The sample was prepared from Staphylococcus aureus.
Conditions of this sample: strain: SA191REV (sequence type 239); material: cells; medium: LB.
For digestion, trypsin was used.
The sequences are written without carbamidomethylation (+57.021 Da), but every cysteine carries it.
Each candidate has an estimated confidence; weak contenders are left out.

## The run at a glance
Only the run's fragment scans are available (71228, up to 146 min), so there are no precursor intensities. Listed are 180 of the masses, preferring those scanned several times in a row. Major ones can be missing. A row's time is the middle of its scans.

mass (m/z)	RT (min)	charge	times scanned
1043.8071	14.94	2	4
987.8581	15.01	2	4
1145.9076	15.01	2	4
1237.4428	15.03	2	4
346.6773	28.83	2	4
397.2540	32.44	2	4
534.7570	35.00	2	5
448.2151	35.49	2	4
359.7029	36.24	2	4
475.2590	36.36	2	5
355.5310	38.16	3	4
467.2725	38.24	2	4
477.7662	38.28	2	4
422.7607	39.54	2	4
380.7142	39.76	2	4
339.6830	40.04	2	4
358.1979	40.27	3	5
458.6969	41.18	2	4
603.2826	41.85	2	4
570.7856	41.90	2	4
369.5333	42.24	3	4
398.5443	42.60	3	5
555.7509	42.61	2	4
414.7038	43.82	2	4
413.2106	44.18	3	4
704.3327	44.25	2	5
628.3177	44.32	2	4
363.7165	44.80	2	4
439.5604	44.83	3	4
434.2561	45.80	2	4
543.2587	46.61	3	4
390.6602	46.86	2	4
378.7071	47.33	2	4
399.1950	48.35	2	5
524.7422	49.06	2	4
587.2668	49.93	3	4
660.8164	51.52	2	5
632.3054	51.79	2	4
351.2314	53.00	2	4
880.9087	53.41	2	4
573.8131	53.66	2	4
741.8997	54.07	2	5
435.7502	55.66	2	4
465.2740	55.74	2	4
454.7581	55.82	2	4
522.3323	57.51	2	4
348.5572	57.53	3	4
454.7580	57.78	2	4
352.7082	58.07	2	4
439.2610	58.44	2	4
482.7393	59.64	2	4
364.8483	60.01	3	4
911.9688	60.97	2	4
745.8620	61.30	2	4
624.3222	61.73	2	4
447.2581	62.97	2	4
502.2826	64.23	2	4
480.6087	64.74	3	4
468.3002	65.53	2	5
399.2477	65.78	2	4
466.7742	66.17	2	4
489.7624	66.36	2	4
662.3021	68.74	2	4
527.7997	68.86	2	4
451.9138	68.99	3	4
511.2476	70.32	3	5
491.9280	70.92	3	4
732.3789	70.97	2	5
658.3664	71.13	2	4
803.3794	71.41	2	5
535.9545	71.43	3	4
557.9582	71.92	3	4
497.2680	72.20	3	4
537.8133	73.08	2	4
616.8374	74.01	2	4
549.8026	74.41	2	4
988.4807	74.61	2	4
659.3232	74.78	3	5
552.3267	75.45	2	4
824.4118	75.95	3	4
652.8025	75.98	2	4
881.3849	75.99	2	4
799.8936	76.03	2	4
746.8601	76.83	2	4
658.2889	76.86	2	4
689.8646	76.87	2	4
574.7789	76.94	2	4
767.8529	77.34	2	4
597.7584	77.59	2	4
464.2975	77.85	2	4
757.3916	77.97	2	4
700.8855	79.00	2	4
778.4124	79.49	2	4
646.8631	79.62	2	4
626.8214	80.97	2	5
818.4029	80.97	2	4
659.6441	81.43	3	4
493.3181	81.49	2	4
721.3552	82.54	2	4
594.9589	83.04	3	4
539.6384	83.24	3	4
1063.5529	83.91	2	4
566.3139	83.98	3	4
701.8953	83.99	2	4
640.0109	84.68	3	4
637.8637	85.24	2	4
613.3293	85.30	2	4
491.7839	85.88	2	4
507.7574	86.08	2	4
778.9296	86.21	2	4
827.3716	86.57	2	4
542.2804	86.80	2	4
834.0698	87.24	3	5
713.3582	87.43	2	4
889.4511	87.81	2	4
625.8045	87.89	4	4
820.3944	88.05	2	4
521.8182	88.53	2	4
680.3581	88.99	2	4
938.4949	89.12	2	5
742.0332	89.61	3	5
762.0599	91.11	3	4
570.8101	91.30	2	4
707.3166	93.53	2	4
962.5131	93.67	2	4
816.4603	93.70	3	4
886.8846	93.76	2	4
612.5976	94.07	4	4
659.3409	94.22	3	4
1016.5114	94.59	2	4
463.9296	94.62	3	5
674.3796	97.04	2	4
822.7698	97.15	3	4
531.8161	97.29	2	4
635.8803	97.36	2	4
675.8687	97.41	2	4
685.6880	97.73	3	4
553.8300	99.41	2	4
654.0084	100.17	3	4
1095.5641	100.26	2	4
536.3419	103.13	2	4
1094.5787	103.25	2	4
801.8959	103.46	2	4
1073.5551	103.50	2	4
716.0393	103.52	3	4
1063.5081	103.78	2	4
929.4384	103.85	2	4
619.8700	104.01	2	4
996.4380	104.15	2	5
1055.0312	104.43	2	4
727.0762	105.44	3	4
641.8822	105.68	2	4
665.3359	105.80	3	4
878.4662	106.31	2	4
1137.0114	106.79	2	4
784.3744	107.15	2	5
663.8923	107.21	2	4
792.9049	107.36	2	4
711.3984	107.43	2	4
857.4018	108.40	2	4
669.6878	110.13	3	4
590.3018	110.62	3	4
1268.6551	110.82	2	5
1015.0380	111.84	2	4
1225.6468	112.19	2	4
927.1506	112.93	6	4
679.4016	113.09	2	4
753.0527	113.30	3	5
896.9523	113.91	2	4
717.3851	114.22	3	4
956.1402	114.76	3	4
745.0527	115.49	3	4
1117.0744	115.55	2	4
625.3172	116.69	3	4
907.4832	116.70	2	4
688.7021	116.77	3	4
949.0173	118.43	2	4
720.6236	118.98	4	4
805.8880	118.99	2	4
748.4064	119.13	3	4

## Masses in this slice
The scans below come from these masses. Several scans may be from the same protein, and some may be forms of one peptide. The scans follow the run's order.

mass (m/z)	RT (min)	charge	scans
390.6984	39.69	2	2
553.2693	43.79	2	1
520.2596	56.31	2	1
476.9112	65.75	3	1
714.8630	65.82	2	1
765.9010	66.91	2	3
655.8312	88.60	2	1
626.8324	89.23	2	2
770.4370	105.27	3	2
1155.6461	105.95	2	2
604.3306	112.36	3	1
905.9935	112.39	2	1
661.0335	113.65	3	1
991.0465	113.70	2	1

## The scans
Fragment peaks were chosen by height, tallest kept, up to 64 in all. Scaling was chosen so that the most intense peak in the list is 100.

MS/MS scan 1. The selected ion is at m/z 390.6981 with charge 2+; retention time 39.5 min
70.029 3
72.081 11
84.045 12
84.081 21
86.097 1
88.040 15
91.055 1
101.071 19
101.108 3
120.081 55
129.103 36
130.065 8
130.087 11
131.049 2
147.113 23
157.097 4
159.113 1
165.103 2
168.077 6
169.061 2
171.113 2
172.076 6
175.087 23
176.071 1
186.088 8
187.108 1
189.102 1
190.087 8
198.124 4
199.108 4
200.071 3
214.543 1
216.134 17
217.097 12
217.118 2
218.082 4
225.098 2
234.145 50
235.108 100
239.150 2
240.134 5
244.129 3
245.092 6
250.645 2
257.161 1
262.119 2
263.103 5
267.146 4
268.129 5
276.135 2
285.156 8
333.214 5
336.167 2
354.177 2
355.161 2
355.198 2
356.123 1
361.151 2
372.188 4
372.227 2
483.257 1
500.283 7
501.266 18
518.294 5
Interpreted peaks:
  235.108 a2
  120.081 immonium F
  234.145 y2
  129.103 y1-H2O
  147.113 y1
  84.081 immonium K-NH3
  101.071 immonium Q
  501.266 y5-NH3
  216.134 y2-H2O
  88.040 a1
  84.045 immonium Q-NH3
  130.087 y1-NH3
  72.081 immonium V
  186.088 int. QG
  285.156 int. QGV
  500.283 y5-H2O
  245.092 b2-H2O
  518.294 y5
  263.103 b2
  333.214 y3
  157.097 int. GV
  372.188 int. QGVS
  101.108 immonium K
  244.129 int. GVS
  217.118 y2-NH3
  276.135 int. FQ
  372.227 y4-H2O
  250.645 y5-H2O++
  187.108 y4-NH3++
Shortlist: {"DFQGVSK": "40%", "something else": "60%"}
Protein: Large ribosomal subunit protein uL5 (rplE, Q99S33), if the peptide is right

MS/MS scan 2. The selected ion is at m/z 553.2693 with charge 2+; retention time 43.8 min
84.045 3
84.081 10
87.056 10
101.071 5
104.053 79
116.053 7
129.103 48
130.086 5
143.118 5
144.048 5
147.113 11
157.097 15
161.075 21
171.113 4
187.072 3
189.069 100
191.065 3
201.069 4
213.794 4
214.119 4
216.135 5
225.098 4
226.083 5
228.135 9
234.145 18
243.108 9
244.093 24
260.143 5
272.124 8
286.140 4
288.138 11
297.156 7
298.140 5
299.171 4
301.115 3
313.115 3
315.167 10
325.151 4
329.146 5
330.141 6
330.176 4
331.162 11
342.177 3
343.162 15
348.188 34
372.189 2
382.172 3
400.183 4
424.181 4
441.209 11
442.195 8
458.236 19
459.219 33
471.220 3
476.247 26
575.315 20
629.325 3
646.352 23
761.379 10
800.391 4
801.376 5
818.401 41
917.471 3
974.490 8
Interpreted peaks:
  189.069 b2
  104.053 immonium M
  129.103 y1-H2O
  818.401 y8
  348.188 y3
  459.219 y4-NH3
  476.247 y4
  244.093 int. GDA
  646.352 y6
  161.075 a2
  575.315 y5
  458.236 y4-H2O
  234.145 y2
  157.097 int. GV
  343.162 int. VGDA
  288.138 b3
  147.113 y1
  331.162 y3-NH3
  315.167 y6-NH3++
  84.081 immonium K-NH3
  761.379 y7
  87.056 immonium N
  228.135 int. VQ
  243.108 int. QN
  974.490 y10
  272.124 int. VGD
  330.141 int. QNS
  216.135 y2-H2O
  101.071 immonium Q
  801.376 y8-NH3
  130.086 y1-NH3
  329.146 int. GVGD
  143.118 int. AV-CO
  260.143 a3
  171.113 int. AV
  214.119 int. GVG
  299.171 int. AVQ
  286.140 int. DAV
  800.391 y8-H2O
  330.176 y3-H2O
  629.325 y6-NH3
  342.177 int. VQN
  187.072 int. DA
  84.045 immonium Q-NH3
  917.471 y9
  372.189 y7-H2O++
Shortlist: {"MGVGDAVQNSK": "99%"}
Protein: Large ribosomal subunit protein uL5 (rplE, Q99S33)

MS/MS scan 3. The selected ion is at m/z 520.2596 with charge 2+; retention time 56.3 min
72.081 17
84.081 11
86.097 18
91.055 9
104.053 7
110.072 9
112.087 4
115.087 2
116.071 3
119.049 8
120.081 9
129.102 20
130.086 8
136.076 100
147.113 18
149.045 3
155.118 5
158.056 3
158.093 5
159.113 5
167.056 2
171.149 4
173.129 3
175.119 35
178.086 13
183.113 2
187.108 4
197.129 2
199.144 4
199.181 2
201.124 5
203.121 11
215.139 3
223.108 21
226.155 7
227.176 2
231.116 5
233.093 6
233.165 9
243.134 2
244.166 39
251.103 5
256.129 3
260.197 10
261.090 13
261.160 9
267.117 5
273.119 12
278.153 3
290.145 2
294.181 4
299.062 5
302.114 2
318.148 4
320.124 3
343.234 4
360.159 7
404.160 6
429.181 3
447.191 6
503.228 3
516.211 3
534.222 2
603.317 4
Interpreted peaks:
  136.076 immonium Y
  244.166 y2
  223.108 a2
  129.102 y1-H2O
  147.113 y1
  72.081 immonium V
  261.090 int. ME
  84.081 immonium K-NH3
  203.121 int. VM-CO
  130.086 y1-NH3
  226.155 y2-H2O
  104.053 immonium M
  360.159 int. VME
  233.093 b2-H2O
  447.191 int. SVME
  159.113 int. SV-CO
  231.116 int. VM
  251.103 b2
  603.317 y5
  343.234 y3
  187.108 int. SV
  318.148 int. SVM
  320.124 b3-H2O
  197.129 int. VP
Shortlist: {"YSSVMEVPK": "99%"}
Protein: Large ribosomal subunit protein uL5 (rplE, Q99S33)

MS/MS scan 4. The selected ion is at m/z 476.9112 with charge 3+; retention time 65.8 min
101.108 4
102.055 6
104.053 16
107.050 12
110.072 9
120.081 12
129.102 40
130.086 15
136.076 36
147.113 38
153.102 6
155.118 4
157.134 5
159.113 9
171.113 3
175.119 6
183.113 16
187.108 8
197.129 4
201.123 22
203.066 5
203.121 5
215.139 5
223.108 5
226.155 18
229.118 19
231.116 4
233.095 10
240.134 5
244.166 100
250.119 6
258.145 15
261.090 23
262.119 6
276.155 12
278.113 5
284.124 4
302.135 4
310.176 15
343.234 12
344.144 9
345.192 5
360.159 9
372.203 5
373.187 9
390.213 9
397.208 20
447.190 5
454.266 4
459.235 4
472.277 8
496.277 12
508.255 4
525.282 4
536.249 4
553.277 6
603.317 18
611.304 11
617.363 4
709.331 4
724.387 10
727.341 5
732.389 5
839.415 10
Against scan 3, the neutral mass is about 389.21 Da heavier. Shared peaks include scan 3's y1, y2, y3 and y5.
Interpreted peaks:
  244.166 y2
  129.102 y1-H2O
  147.113 y1
  136.076 immonium Y
  261.090 int. ME
  201.123 int. EV-CO
  229.118 int. EV
  226.155 y2-H2O
  603.317 y5
  104.053 immonium M
  130.086 y1-NH3
  120.081 immonium F
  343.234 y3
  233.095 int. ME-CO
  390.213 b3
  360.159 int. VME
  159.113 int. SV-CO
  373.187 b3-NH3
  187.108 int. SV
  472.277 y4
  262.119 int. FN
  250.119 int. NY-CO
  102.055 immonium E
  553.277 b4
  278.113 int. NY
  203.121 int. VM-CO
  447.190 int. SVME
  727.341 b6
  372.203 b3-H2O
  454.266 y4-H2O
  709.331 b6-H2O
  525.282 a4
  101.108 a1
  197.129 int. VP
  536.249 b4-NH3
  231.116 int. VM
Shortlist: {"KFNYSSVMEVPK": "99%"}
Protein: Large ribosomal subunit protein uL5 (rplE, Q99S33)

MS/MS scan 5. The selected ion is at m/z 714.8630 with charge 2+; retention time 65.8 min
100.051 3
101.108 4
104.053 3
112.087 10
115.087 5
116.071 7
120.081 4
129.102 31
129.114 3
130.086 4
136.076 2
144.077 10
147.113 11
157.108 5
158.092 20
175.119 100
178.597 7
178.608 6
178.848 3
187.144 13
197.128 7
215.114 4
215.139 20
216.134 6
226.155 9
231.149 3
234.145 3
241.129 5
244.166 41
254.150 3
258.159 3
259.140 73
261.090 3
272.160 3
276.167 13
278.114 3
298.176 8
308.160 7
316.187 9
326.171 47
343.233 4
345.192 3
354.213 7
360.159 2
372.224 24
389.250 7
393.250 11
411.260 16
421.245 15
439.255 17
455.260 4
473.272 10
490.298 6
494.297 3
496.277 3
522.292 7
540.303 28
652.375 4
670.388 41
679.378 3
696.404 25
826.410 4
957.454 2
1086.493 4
Same neutral mass as scan 4, at another charge and at about the same time. Shared peaks include scan 4's y1, y2 and y3.
Interpreted peaks:
  326.171 int. EVP
  244.166 y2
  129.102 y1-H2O
  147.113 y1
  226.155 y2-H2O
  308.160 int. EVP-H2O
  343.233 y3
  826.410 b7
  120.081 immonium F
  1086.493 b9
  130.086 y1-NH3
  101.108 a1
  104.053 immonium M
  258.159 b2-H2O
  136.076 immonium Y
  957.454 b8
  360.159 int. VME
Shortlist: {"KFNYSSVMEVPK": "99%"}
Protein: Large ribosomal subunit protein uL5 (rplE, Q99S33)

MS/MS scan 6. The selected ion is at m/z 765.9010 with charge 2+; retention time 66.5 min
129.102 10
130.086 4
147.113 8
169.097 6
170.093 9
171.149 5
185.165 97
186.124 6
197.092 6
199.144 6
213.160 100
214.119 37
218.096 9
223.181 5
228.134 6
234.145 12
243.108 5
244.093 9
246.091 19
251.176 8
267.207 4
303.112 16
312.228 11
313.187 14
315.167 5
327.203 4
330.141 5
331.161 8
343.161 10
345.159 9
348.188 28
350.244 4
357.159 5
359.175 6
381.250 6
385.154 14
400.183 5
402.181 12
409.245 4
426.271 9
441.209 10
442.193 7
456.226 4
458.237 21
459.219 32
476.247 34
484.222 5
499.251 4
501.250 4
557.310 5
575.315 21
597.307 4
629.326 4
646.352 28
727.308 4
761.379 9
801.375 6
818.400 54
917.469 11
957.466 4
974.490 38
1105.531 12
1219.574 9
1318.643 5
Compared with scan 2, the neutral mass is about 425.26 Da heavier. Shared peaks include scan 2's y3, y4, y5, y6, y7, y8, y9 and y10.
Interpreted peaks:
  213.160 b2
  185.165 a2
  818.400 y8
  974.490 y10
  214.119 int. VN
  476.247 y4
  459.219 y4-NH3
  348.188 y3
  646.352 y6
  458.237 y4-H2O
  575.315 y5
  246.091 int. NM
  303.112 int. NMG
  313.187 int. VVN
  1105.531 y11
  234.145 y2
  402.181 int. VNMG
  312.228 b3
  917.469 y9
  343.161 int. VGDA
  129.102 y1-H2O
  426.271 b4
  244.093 int. GDA
  345.159 int. VNM
  761.379 y7
  1219.574 y12
  218.096 int. NM-CO
  331.161 y3-NH3
  147.113 y1
  228.134 int. VQ
  801.375 y8-NH3
  199.144 int. VV
  186.124 int. VN-CO
  243.108 int. QN
  330.141 int. QNS
  171.149 int. VV-CO
  1318.643 y13
  557.310 b5
  957.466 y10-NH3
  597.307 b6-NH3
  130.086 y1-NH3
  629.326 y6-NH3
  409.245 b4-NH3
Shortlist: {"IVVNMGVGDAVQNSK": "99%"}
Protein: Large ribosomal subunit protein uL5 (rplE, Q99S33)

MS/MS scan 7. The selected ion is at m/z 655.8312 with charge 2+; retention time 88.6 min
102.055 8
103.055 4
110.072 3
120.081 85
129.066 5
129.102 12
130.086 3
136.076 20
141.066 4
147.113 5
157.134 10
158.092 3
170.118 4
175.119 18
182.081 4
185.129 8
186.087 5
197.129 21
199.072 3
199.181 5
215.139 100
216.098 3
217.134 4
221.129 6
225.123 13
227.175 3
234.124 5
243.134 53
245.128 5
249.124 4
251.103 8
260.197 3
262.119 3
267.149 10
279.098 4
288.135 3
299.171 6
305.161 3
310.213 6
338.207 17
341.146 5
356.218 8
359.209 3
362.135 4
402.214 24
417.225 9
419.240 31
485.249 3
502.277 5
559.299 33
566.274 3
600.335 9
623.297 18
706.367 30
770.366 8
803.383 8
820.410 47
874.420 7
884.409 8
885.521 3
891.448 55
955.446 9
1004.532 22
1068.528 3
Interpreted peaks:
  215.139 a2
  120.081 immonium F
  891.448 y8-CH4SO
  243.134 b2
  820.410 y7-CH4SO
  559.299 y5-CH4SO
  419.240 y3
  706.367 y6-CH4SO
  402.214 y3-NH3
  1004.532 y9-CH4SO
  623.297 y5
  175.119 y1
  338.207 b3-H2O
  225.123 b2-H2O
  157.134 int. LA-CO
  955.446 y8
  884.409 y7
  770.366 y6
  185.129 int. LA
  102.055 a1
  356.218 b3
  874.420 b8-H2O
  299.171 int. LAN
  234.124 int. NF-CO
  502.277 y4-CH4SO
  186.087 int. AN
  245.128 int. PF
  199.181 int. LL-CO
  217.134 int. PF-CO
  305.161 y2-NH3
  262.119 int. NF
  227.175 int. LL
  158.092 y1-NH3
  566.274 y4
  1068.528 y9
Shortlist: {"ELLANFGM[Oxidation]PFR": "99%"}
Protein: Large ribosomal subunit protein uL5 (rplE, Q99S33)

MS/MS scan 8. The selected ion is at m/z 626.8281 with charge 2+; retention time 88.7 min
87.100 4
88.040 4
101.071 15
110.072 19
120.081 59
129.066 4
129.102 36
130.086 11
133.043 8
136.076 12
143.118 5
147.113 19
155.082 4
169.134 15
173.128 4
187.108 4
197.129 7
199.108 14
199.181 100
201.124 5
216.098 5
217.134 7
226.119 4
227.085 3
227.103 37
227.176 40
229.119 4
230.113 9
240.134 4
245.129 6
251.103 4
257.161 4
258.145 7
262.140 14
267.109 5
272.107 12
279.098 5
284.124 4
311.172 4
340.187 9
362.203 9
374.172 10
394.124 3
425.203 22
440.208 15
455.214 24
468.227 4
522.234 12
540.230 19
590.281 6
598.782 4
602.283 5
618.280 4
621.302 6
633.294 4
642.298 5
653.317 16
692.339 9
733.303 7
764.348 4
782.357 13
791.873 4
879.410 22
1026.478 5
Interpreted peaks:
  199.181 a2
  120.081 immonium F
  227.176 b2
  227.103 int. PE
  129.102 y1-H2O
  455.214 int. PEID
  879.410 y7
  425.203 y3
  540.230 y4
  147.113 y1
  653.317 y5
  440.208 y7++
  199.108 int. PE-CO
  262.140 y2
  782.357 y6
  136.076 immonium Y
  130.086 y1-NH3
  374.172 int. FPE
  340.187 int. PEI
  217.134 int. FP-CO
  733.303 int. PEIDYD
  245.129 int. FP
  1026.478 y8
  279.098 int. DY
  201.124 int. ID-CO
  764.348 y6-H2O
  88.040 immonium D
  229.119 int. ID
  251.103 int. DY-CO
  618.280 int. PEIDY
  394.124 int. DYD
Shortlist: {"LIFPEIDYDK": "99%"}
Protein: Large ribosomal subunit protein uL5 (rplE, Q99S33)

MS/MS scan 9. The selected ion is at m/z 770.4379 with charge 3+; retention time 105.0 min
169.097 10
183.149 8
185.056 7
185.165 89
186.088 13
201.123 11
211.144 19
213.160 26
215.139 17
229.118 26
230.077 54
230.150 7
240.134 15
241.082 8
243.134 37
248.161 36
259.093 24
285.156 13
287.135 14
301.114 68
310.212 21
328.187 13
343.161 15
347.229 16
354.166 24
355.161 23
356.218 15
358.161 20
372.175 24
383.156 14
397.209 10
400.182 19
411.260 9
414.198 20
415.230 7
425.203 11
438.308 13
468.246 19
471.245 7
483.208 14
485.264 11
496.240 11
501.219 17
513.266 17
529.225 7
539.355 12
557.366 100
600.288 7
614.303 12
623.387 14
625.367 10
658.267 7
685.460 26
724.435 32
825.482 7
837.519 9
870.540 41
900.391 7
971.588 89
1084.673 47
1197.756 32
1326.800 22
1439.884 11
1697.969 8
Interpreted peaks:
  557.366 y5
  185.165 a2
  971.588 y9
  301.114 int. DNA
  230.077 int. DN
  1084.673 y10
  870.540 y8
  243.134 int. EL
  248.161 y2
  1197.756 y11
  213.160 b2
  229.118 int. LD
  685.460 y6
  259.093 int. EE
  372.175 int. EEL
  354.166 int. EEL-H2O
  1326.800 y12
  310.212 int. PLV
  414.198 int. LDNA
  358.161 int. VEE
  400.182 int. DNAV
  211.144 int. PL
  501.219 int. EELE
  215.139 int. IT
  513.266 b5
  347.229 y3
  343.161 int. LDN
  356.218 int. LEL
  287.135 int. TGQ
  285.156 int. NAV
  186.088 int. NA
  438.308 int. KPLV
  328.187 b3
  539.355 y5-H2O
  201.123 int. VT
  496.240 b5-NH3
  1439.884 y13
  425.203 b4-NH3
  485.264 int. ELEL
  411.260 int. PLVT
  1697.969 y15
  241.082 int. EE-H2O
  183.149 int. PL-CO
  230.150 y2-H2O
  415.230 int. TGQK
  471.245 int. VEEL
Shortlist: {"VLDNAVEELELITGQKPLVTK": "99%"}
Protein: Large ribosomal subunit protein uL5 (rplE, Q99S33)

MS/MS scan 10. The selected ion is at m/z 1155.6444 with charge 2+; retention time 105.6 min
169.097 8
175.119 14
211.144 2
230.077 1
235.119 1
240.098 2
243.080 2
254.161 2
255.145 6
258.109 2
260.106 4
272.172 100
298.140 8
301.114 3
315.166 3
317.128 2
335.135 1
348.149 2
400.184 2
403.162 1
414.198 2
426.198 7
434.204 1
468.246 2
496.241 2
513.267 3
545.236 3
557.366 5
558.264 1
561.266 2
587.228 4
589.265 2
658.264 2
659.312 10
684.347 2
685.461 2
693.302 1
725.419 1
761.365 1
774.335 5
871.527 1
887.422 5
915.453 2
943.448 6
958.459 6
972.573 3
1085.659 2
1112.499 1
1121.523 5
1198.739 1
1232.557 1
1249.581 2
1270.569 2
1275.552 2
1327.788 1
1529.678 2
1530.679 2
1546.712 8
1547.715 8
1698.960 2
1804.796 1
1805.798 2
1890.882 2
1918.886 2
Compared with scan 9, this peptide measures about 0.98 Da heavier. Shared peaks include scan 9's b5, y5 and y6. Shifted by that mass: scan 9's y8 to 871.527, y9 to 972.573, y10 to 1085.659, y11 to 1198.739, y12 to 1327.788.
Interpreted peaks:
  557.366 y5
  513.267 b5
  972.573 y9
  1085.659 y10
  685.461 y6
  1698.960 y15
  496.241 b5-NH3
  871.527 y8
  1198.739 y11
  1327.788 y12
Shortlist: {"VLDNAVEELELITGQ[Deamidated]KPLVTK": "85%", "something else": "15%"}
Protein: Large ribosomal subunit protein uL5 (rplE, Q99S33)

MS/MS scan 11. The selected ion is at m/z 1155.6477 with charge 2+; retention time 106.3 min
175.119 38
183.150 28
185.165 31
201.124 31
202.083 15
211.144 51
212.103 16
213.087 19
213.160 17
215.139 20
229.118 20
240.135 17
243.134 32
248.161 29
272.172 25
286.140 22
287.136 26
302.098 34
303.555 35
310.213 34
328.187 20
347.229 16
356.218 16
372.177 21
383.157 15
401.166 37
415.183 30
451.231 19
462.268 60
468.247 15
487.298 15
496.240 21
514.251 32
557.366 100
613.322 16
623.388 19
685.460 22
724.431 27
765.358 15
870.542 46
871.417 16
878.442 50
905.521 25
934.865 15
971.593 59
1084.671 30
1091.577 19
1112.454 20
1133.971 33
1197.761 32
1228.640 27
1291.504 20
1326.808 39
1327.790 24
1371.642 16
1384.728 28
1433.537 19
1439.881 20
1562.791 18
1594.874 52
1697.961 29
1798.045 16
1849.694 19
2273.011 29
Compared with scan 9, this peptide measures about 0.99 Da heavier. Recurring here: scan 9's y6, y8, y9, y10, y11, y12, y13 and y15. Shifted by that mass: scan 9's b5 to 514.251.
Interpreted peaks:
  557.366 y5
  971.593 y9
  870.542 y8
  1326.808 y12
  401.166 int. DN[Deamidated]AV
  302.098 int. DN[Deamidated]A
  310.213 int. PLV
  514.251 b5
  1197.761 y11
  185.165 a2
  415.183 int. LDN[Deamidated]A
  1084.671 y10
  248.161 y2
  1697.961 y15
  287.136 int. TGQ
  685.460 y6
  286.140 int. N[Deamidated]AV
  372.177 int. EEL
  496.240 b5-H2O
  328.187 b3
  1439.881 y13
  213.160 b2
  356.218 int. LEL
  613.322 b6
  347.229 y3
  871.417 b8
Shortlist: {"VLDN[Deamidated]AVEELELITGQKPLVTK": "95%"}
Protein: Large ribosomal subunit protein uL5 (rplE, Q99S33)

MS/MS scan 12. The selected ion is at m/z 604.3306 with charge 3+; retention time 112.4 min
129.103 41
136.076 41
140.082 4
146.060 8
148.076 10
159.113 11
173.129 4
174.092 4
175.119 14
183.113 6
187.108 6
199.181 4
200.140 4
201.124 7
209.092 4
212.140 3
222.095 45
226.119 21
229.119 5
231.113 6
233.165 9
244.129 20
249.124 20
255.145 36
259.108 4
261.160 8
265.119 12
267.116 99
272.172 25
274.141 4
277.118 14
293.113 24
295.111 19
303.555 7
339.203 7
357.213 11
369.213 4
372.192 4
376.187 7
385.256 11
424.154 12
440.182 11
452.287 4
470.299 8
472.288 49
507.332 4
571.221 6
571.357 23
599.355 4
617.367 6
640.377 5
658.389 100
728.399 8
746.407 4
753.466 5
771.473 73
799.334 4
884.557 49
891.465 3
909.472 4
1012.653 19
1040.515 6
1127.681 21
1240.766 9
Interpreted peaks:
  658.389 y6
  267.116 a2
  771.473 y7
  884.557 y8
  472.288 y4
  136.076 immonium Y
  255.145 y2-NH3
  272.172 y2
  293.113 int. YE
  571.357 y5
  1127.681 y10
  249.124 int. EF-CO
  244.129 int. DK
  295.111 b2
  1012.653 y9
  277.118 int. EF
  175.119 y1
  265.119 int. YE-CO
  424.154 b3
  159.113 int. SV-CO
  440.182 int. YEF
  357.213 int. LDK
  385.256 y3
  233.165 int. FL-CO
  1240.766 y11
  261.160 int. FL
  470.299 int. LDKL
  376.187 int. FLD
  201.124 int. IS
  187.108 int. SV
  1040.515 b8
  571.221 b4
  183.113 int. IS-H2O
  640.377 y6-H2O
  753.466 y7-H2O
  229.119 int. LD
  173.129 int. IS-CO
  799.334 b6
  259.108 int. EF-H2O
  274.141 int. SVS
Shortlist: {"MYEFLDKLISVSLPR": "99%"}
Protein: Large ribosomal subunit protein uL5 (rplE, Q99S33)

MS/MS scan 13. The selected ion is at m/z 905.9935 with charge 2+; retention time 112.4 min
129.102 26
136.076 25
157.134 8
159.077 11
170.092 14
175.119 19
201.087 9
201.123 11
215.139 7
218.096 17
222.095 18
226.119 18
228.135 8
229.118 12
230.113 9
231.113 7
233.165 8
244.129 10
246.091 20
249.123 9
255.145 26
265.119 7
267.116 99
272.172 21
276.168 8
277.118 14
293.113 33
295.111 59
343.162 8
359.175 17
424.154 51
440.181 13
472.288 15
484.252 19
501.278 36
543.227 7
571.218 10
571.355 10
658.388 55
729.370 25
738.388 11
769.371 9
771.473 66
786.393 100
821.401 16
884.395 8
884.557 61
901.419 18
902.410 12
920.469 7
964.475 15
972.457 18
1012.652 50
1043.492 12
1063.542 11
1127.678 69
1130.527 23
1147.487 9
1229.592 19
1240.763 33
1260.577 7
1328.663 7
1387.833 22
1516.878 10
The same neutral mass as scan 12, in a different charge state and at about the same time. Shared peaks include that scan's y4, y5, y6, y7, y8, y9, y10 and y11.
Interpreted peaks:
  267.116 a2
  1127.678 y10
  771.473 y7
  884.557 y8
  295.111 b2
  658.388 y6
  424.154 b3
  1012.652 y9
  293.113 int. YE
  1240.763 y11
  255.145 y2-NH3
  136.076 immonium Y
  1387.833 y12
  272.172 y2
  175.119 y1
  472.288 y4
  277.118 int. EF
  440.181 int. YEF
  229.118 int. LD
  201.123 int. IS
  571.355 y5
  571.218 b4
  1516.878 y13
  244.129 int. DK
  249.123 int. EF-CO
  265.119 int. YE-CO
  543.227 a4
Shortlist: {"MYEFLDKLISVSLPR": "99%"}
Protein: Large ribosomal subunit protein uL5 (rplE, Q99S33)

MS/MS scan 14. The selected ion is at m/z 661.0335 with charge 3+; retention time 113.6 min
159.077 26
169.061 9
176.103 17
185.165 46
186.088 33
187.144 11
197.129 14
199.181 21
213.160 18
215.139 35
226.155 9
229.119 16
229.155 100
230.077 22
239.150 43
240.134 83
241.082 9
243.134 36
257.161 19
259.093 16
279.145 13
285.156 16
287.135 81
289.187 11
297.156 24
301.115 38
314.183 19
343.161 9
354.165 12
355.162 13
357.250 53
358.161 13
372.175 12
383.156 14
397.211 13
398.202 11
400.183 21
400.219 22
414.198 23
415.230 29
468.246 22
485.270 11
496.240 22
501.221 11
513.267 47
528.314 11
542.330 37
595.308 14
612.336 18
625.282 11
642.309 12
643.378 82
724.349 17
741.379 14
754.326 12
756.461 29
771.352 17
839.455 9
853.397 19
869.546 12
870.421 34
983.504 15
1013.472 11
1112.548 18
Compared with scan 9, this peptide measures about 328.21 Da lighter. The peaks in common include scan 9's b2 and b5. Shifted by that mass: scan 9's y5 to 229.155 (y2 here), y6 to 357.250 (y3 here), y8 to 542.330 (y5 here), y9 to 643.378 (y6 here), y10 to 756.461 (y7 here).
Interpreted peaks:
  229.155 y2
  643.378 y6
  287.135 int. TGQ
  357.250 y3
  513.267 b5
  185.165 a2
  301.115 int. DNA
  542.330 y5
  870.421 b8
  415.230 int. TGQK
  756.461 y7
  414.198 int. LDNA
  400.219 int. ITGQ
  496.240 b5-NH3
  400.183 int. DNAV
  314.183 int. GQK
  853.397 b8-NH3
  213.160 b2
  612.336 b6
  1112.548 b10
  724.349 b7-NH3
  285.156 int. NAV
  983.504 b9
  741.379 b7
  595.308 b6-NH3
  358.161 int. VEE
  372.175 int. EEL
  869.546 y8
  354.165 int. EEL-H2O
  485.270 a5
  501.221 int. EELE
  343.161 int. LDN
Shortlist: {"VLDNAVEELELITGQKPL": "99%"}
Protein: Large ribosomal subunit protein uL5 (rplE, Q99S33)

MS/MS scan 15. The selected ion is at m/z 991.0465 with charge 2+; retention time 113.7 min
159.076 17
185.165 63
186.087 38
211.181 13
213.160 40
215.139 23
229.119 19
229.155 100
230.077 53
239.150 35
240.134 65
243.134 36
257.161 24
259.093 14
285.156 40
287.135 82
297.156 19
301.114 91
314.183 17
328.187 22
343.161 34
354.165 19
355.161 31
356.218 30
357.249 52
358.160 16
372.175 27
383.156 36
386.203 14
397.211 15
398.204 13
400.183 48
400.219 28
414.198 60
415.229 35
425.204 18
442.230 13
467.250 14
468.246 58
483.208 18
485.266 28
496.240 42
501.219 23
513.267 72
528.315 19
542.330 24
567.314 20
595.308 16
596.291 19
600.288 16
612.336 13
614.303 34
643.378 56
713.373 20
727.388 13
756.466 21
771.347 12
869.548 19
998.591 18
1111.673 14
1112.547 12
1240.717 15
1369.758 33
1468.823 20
Same neutral mass as scan 14, in a different charge state and at about the same time. Shared peaks include scan 14's b6, b10, y2, y3, y5, y6, y7 and y8.
Interpreted peaks:
  229.155 y2
  301.114 int. DNA
  287.135 int. TGQ
  513.267 b5
  185.165 a2
  414.198 int. LDNA
  643.378 y6
  357.249 y3
  400.183 int. DNAV
  496.240 b5-NH3
  285.156 int. NAV
  213.160 b2
  415.229 int. TGQK
  343.161 int. LDN
  1369.758 y12
  356.218 int. LEL
  400.219 int. ITGQ
  372.175 int. EEL
  542.330 y5
  501.219 int. EELE
  328.187 b3
  756.466 y7
  1468.823 y13
  869.548 y8
  354.165 int. EEL-H2O
  425.204 b4-NH3
  998.591 y9
  314.183 int. GQK
  595.308 b6-NH3
  358.160 int. VEE
  1240.717 y11
  1111.673 y10
  612.336 b6
  442.230 b4
  1112.547 b10
Shortlist: {"VLDNAVEELELITGQKPL": "99%"}
Protein: Large ribosomal subunit protein uL5 (rplE, Q99S33)

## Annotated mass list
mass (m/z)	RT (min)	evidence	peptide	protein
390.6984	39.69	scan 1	DFQGVSK (only a guess)	rplE, if the peptide is right
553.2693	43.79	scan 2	MGVGDAVQNSK	rplE
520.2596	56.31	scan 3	YSSVMEVPK	rplE
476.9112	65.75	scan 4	KFNYSSVMEVPK	rplE
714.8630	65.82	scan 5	KFNYSSVMEVPK	rplE
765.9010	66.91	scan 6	IVVNMGVGDAVQNSK	rplE
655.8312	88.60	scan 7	ELLANFGM[Oxidation]PFR	rplE
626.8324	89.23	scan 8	LIFPEIDYDK	rplE
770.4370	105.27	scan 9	VLDNAVEELELITGQKPLVTK	rplE
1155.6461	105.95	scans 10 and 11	VLDN[Deamidated]AVEELELITGQKPLVTK	rplE
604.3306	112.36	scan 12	MYEFLDKLISVSLPR	rplE
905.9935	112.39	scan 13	MYEFLDKLISVSLPR	rplE
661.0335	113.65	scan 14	VLDNAVEELELITGQKPL	rplE
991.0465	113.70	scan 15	VLDNAVEELELITGQKPL	rplE

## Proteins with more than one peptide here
- Scans 2, 3, 4, 5, 6, 7, 8, 9, 10, 11, 12, 13, 14 and 15: 9 peptides of Large ribosomal subunit protein uL5 (rplE, Q99S33). These scans cover residues 19-30, 34-69, 96-110, 136-145 and 168-178 of its 179 residues. Scan 1 may belong here too.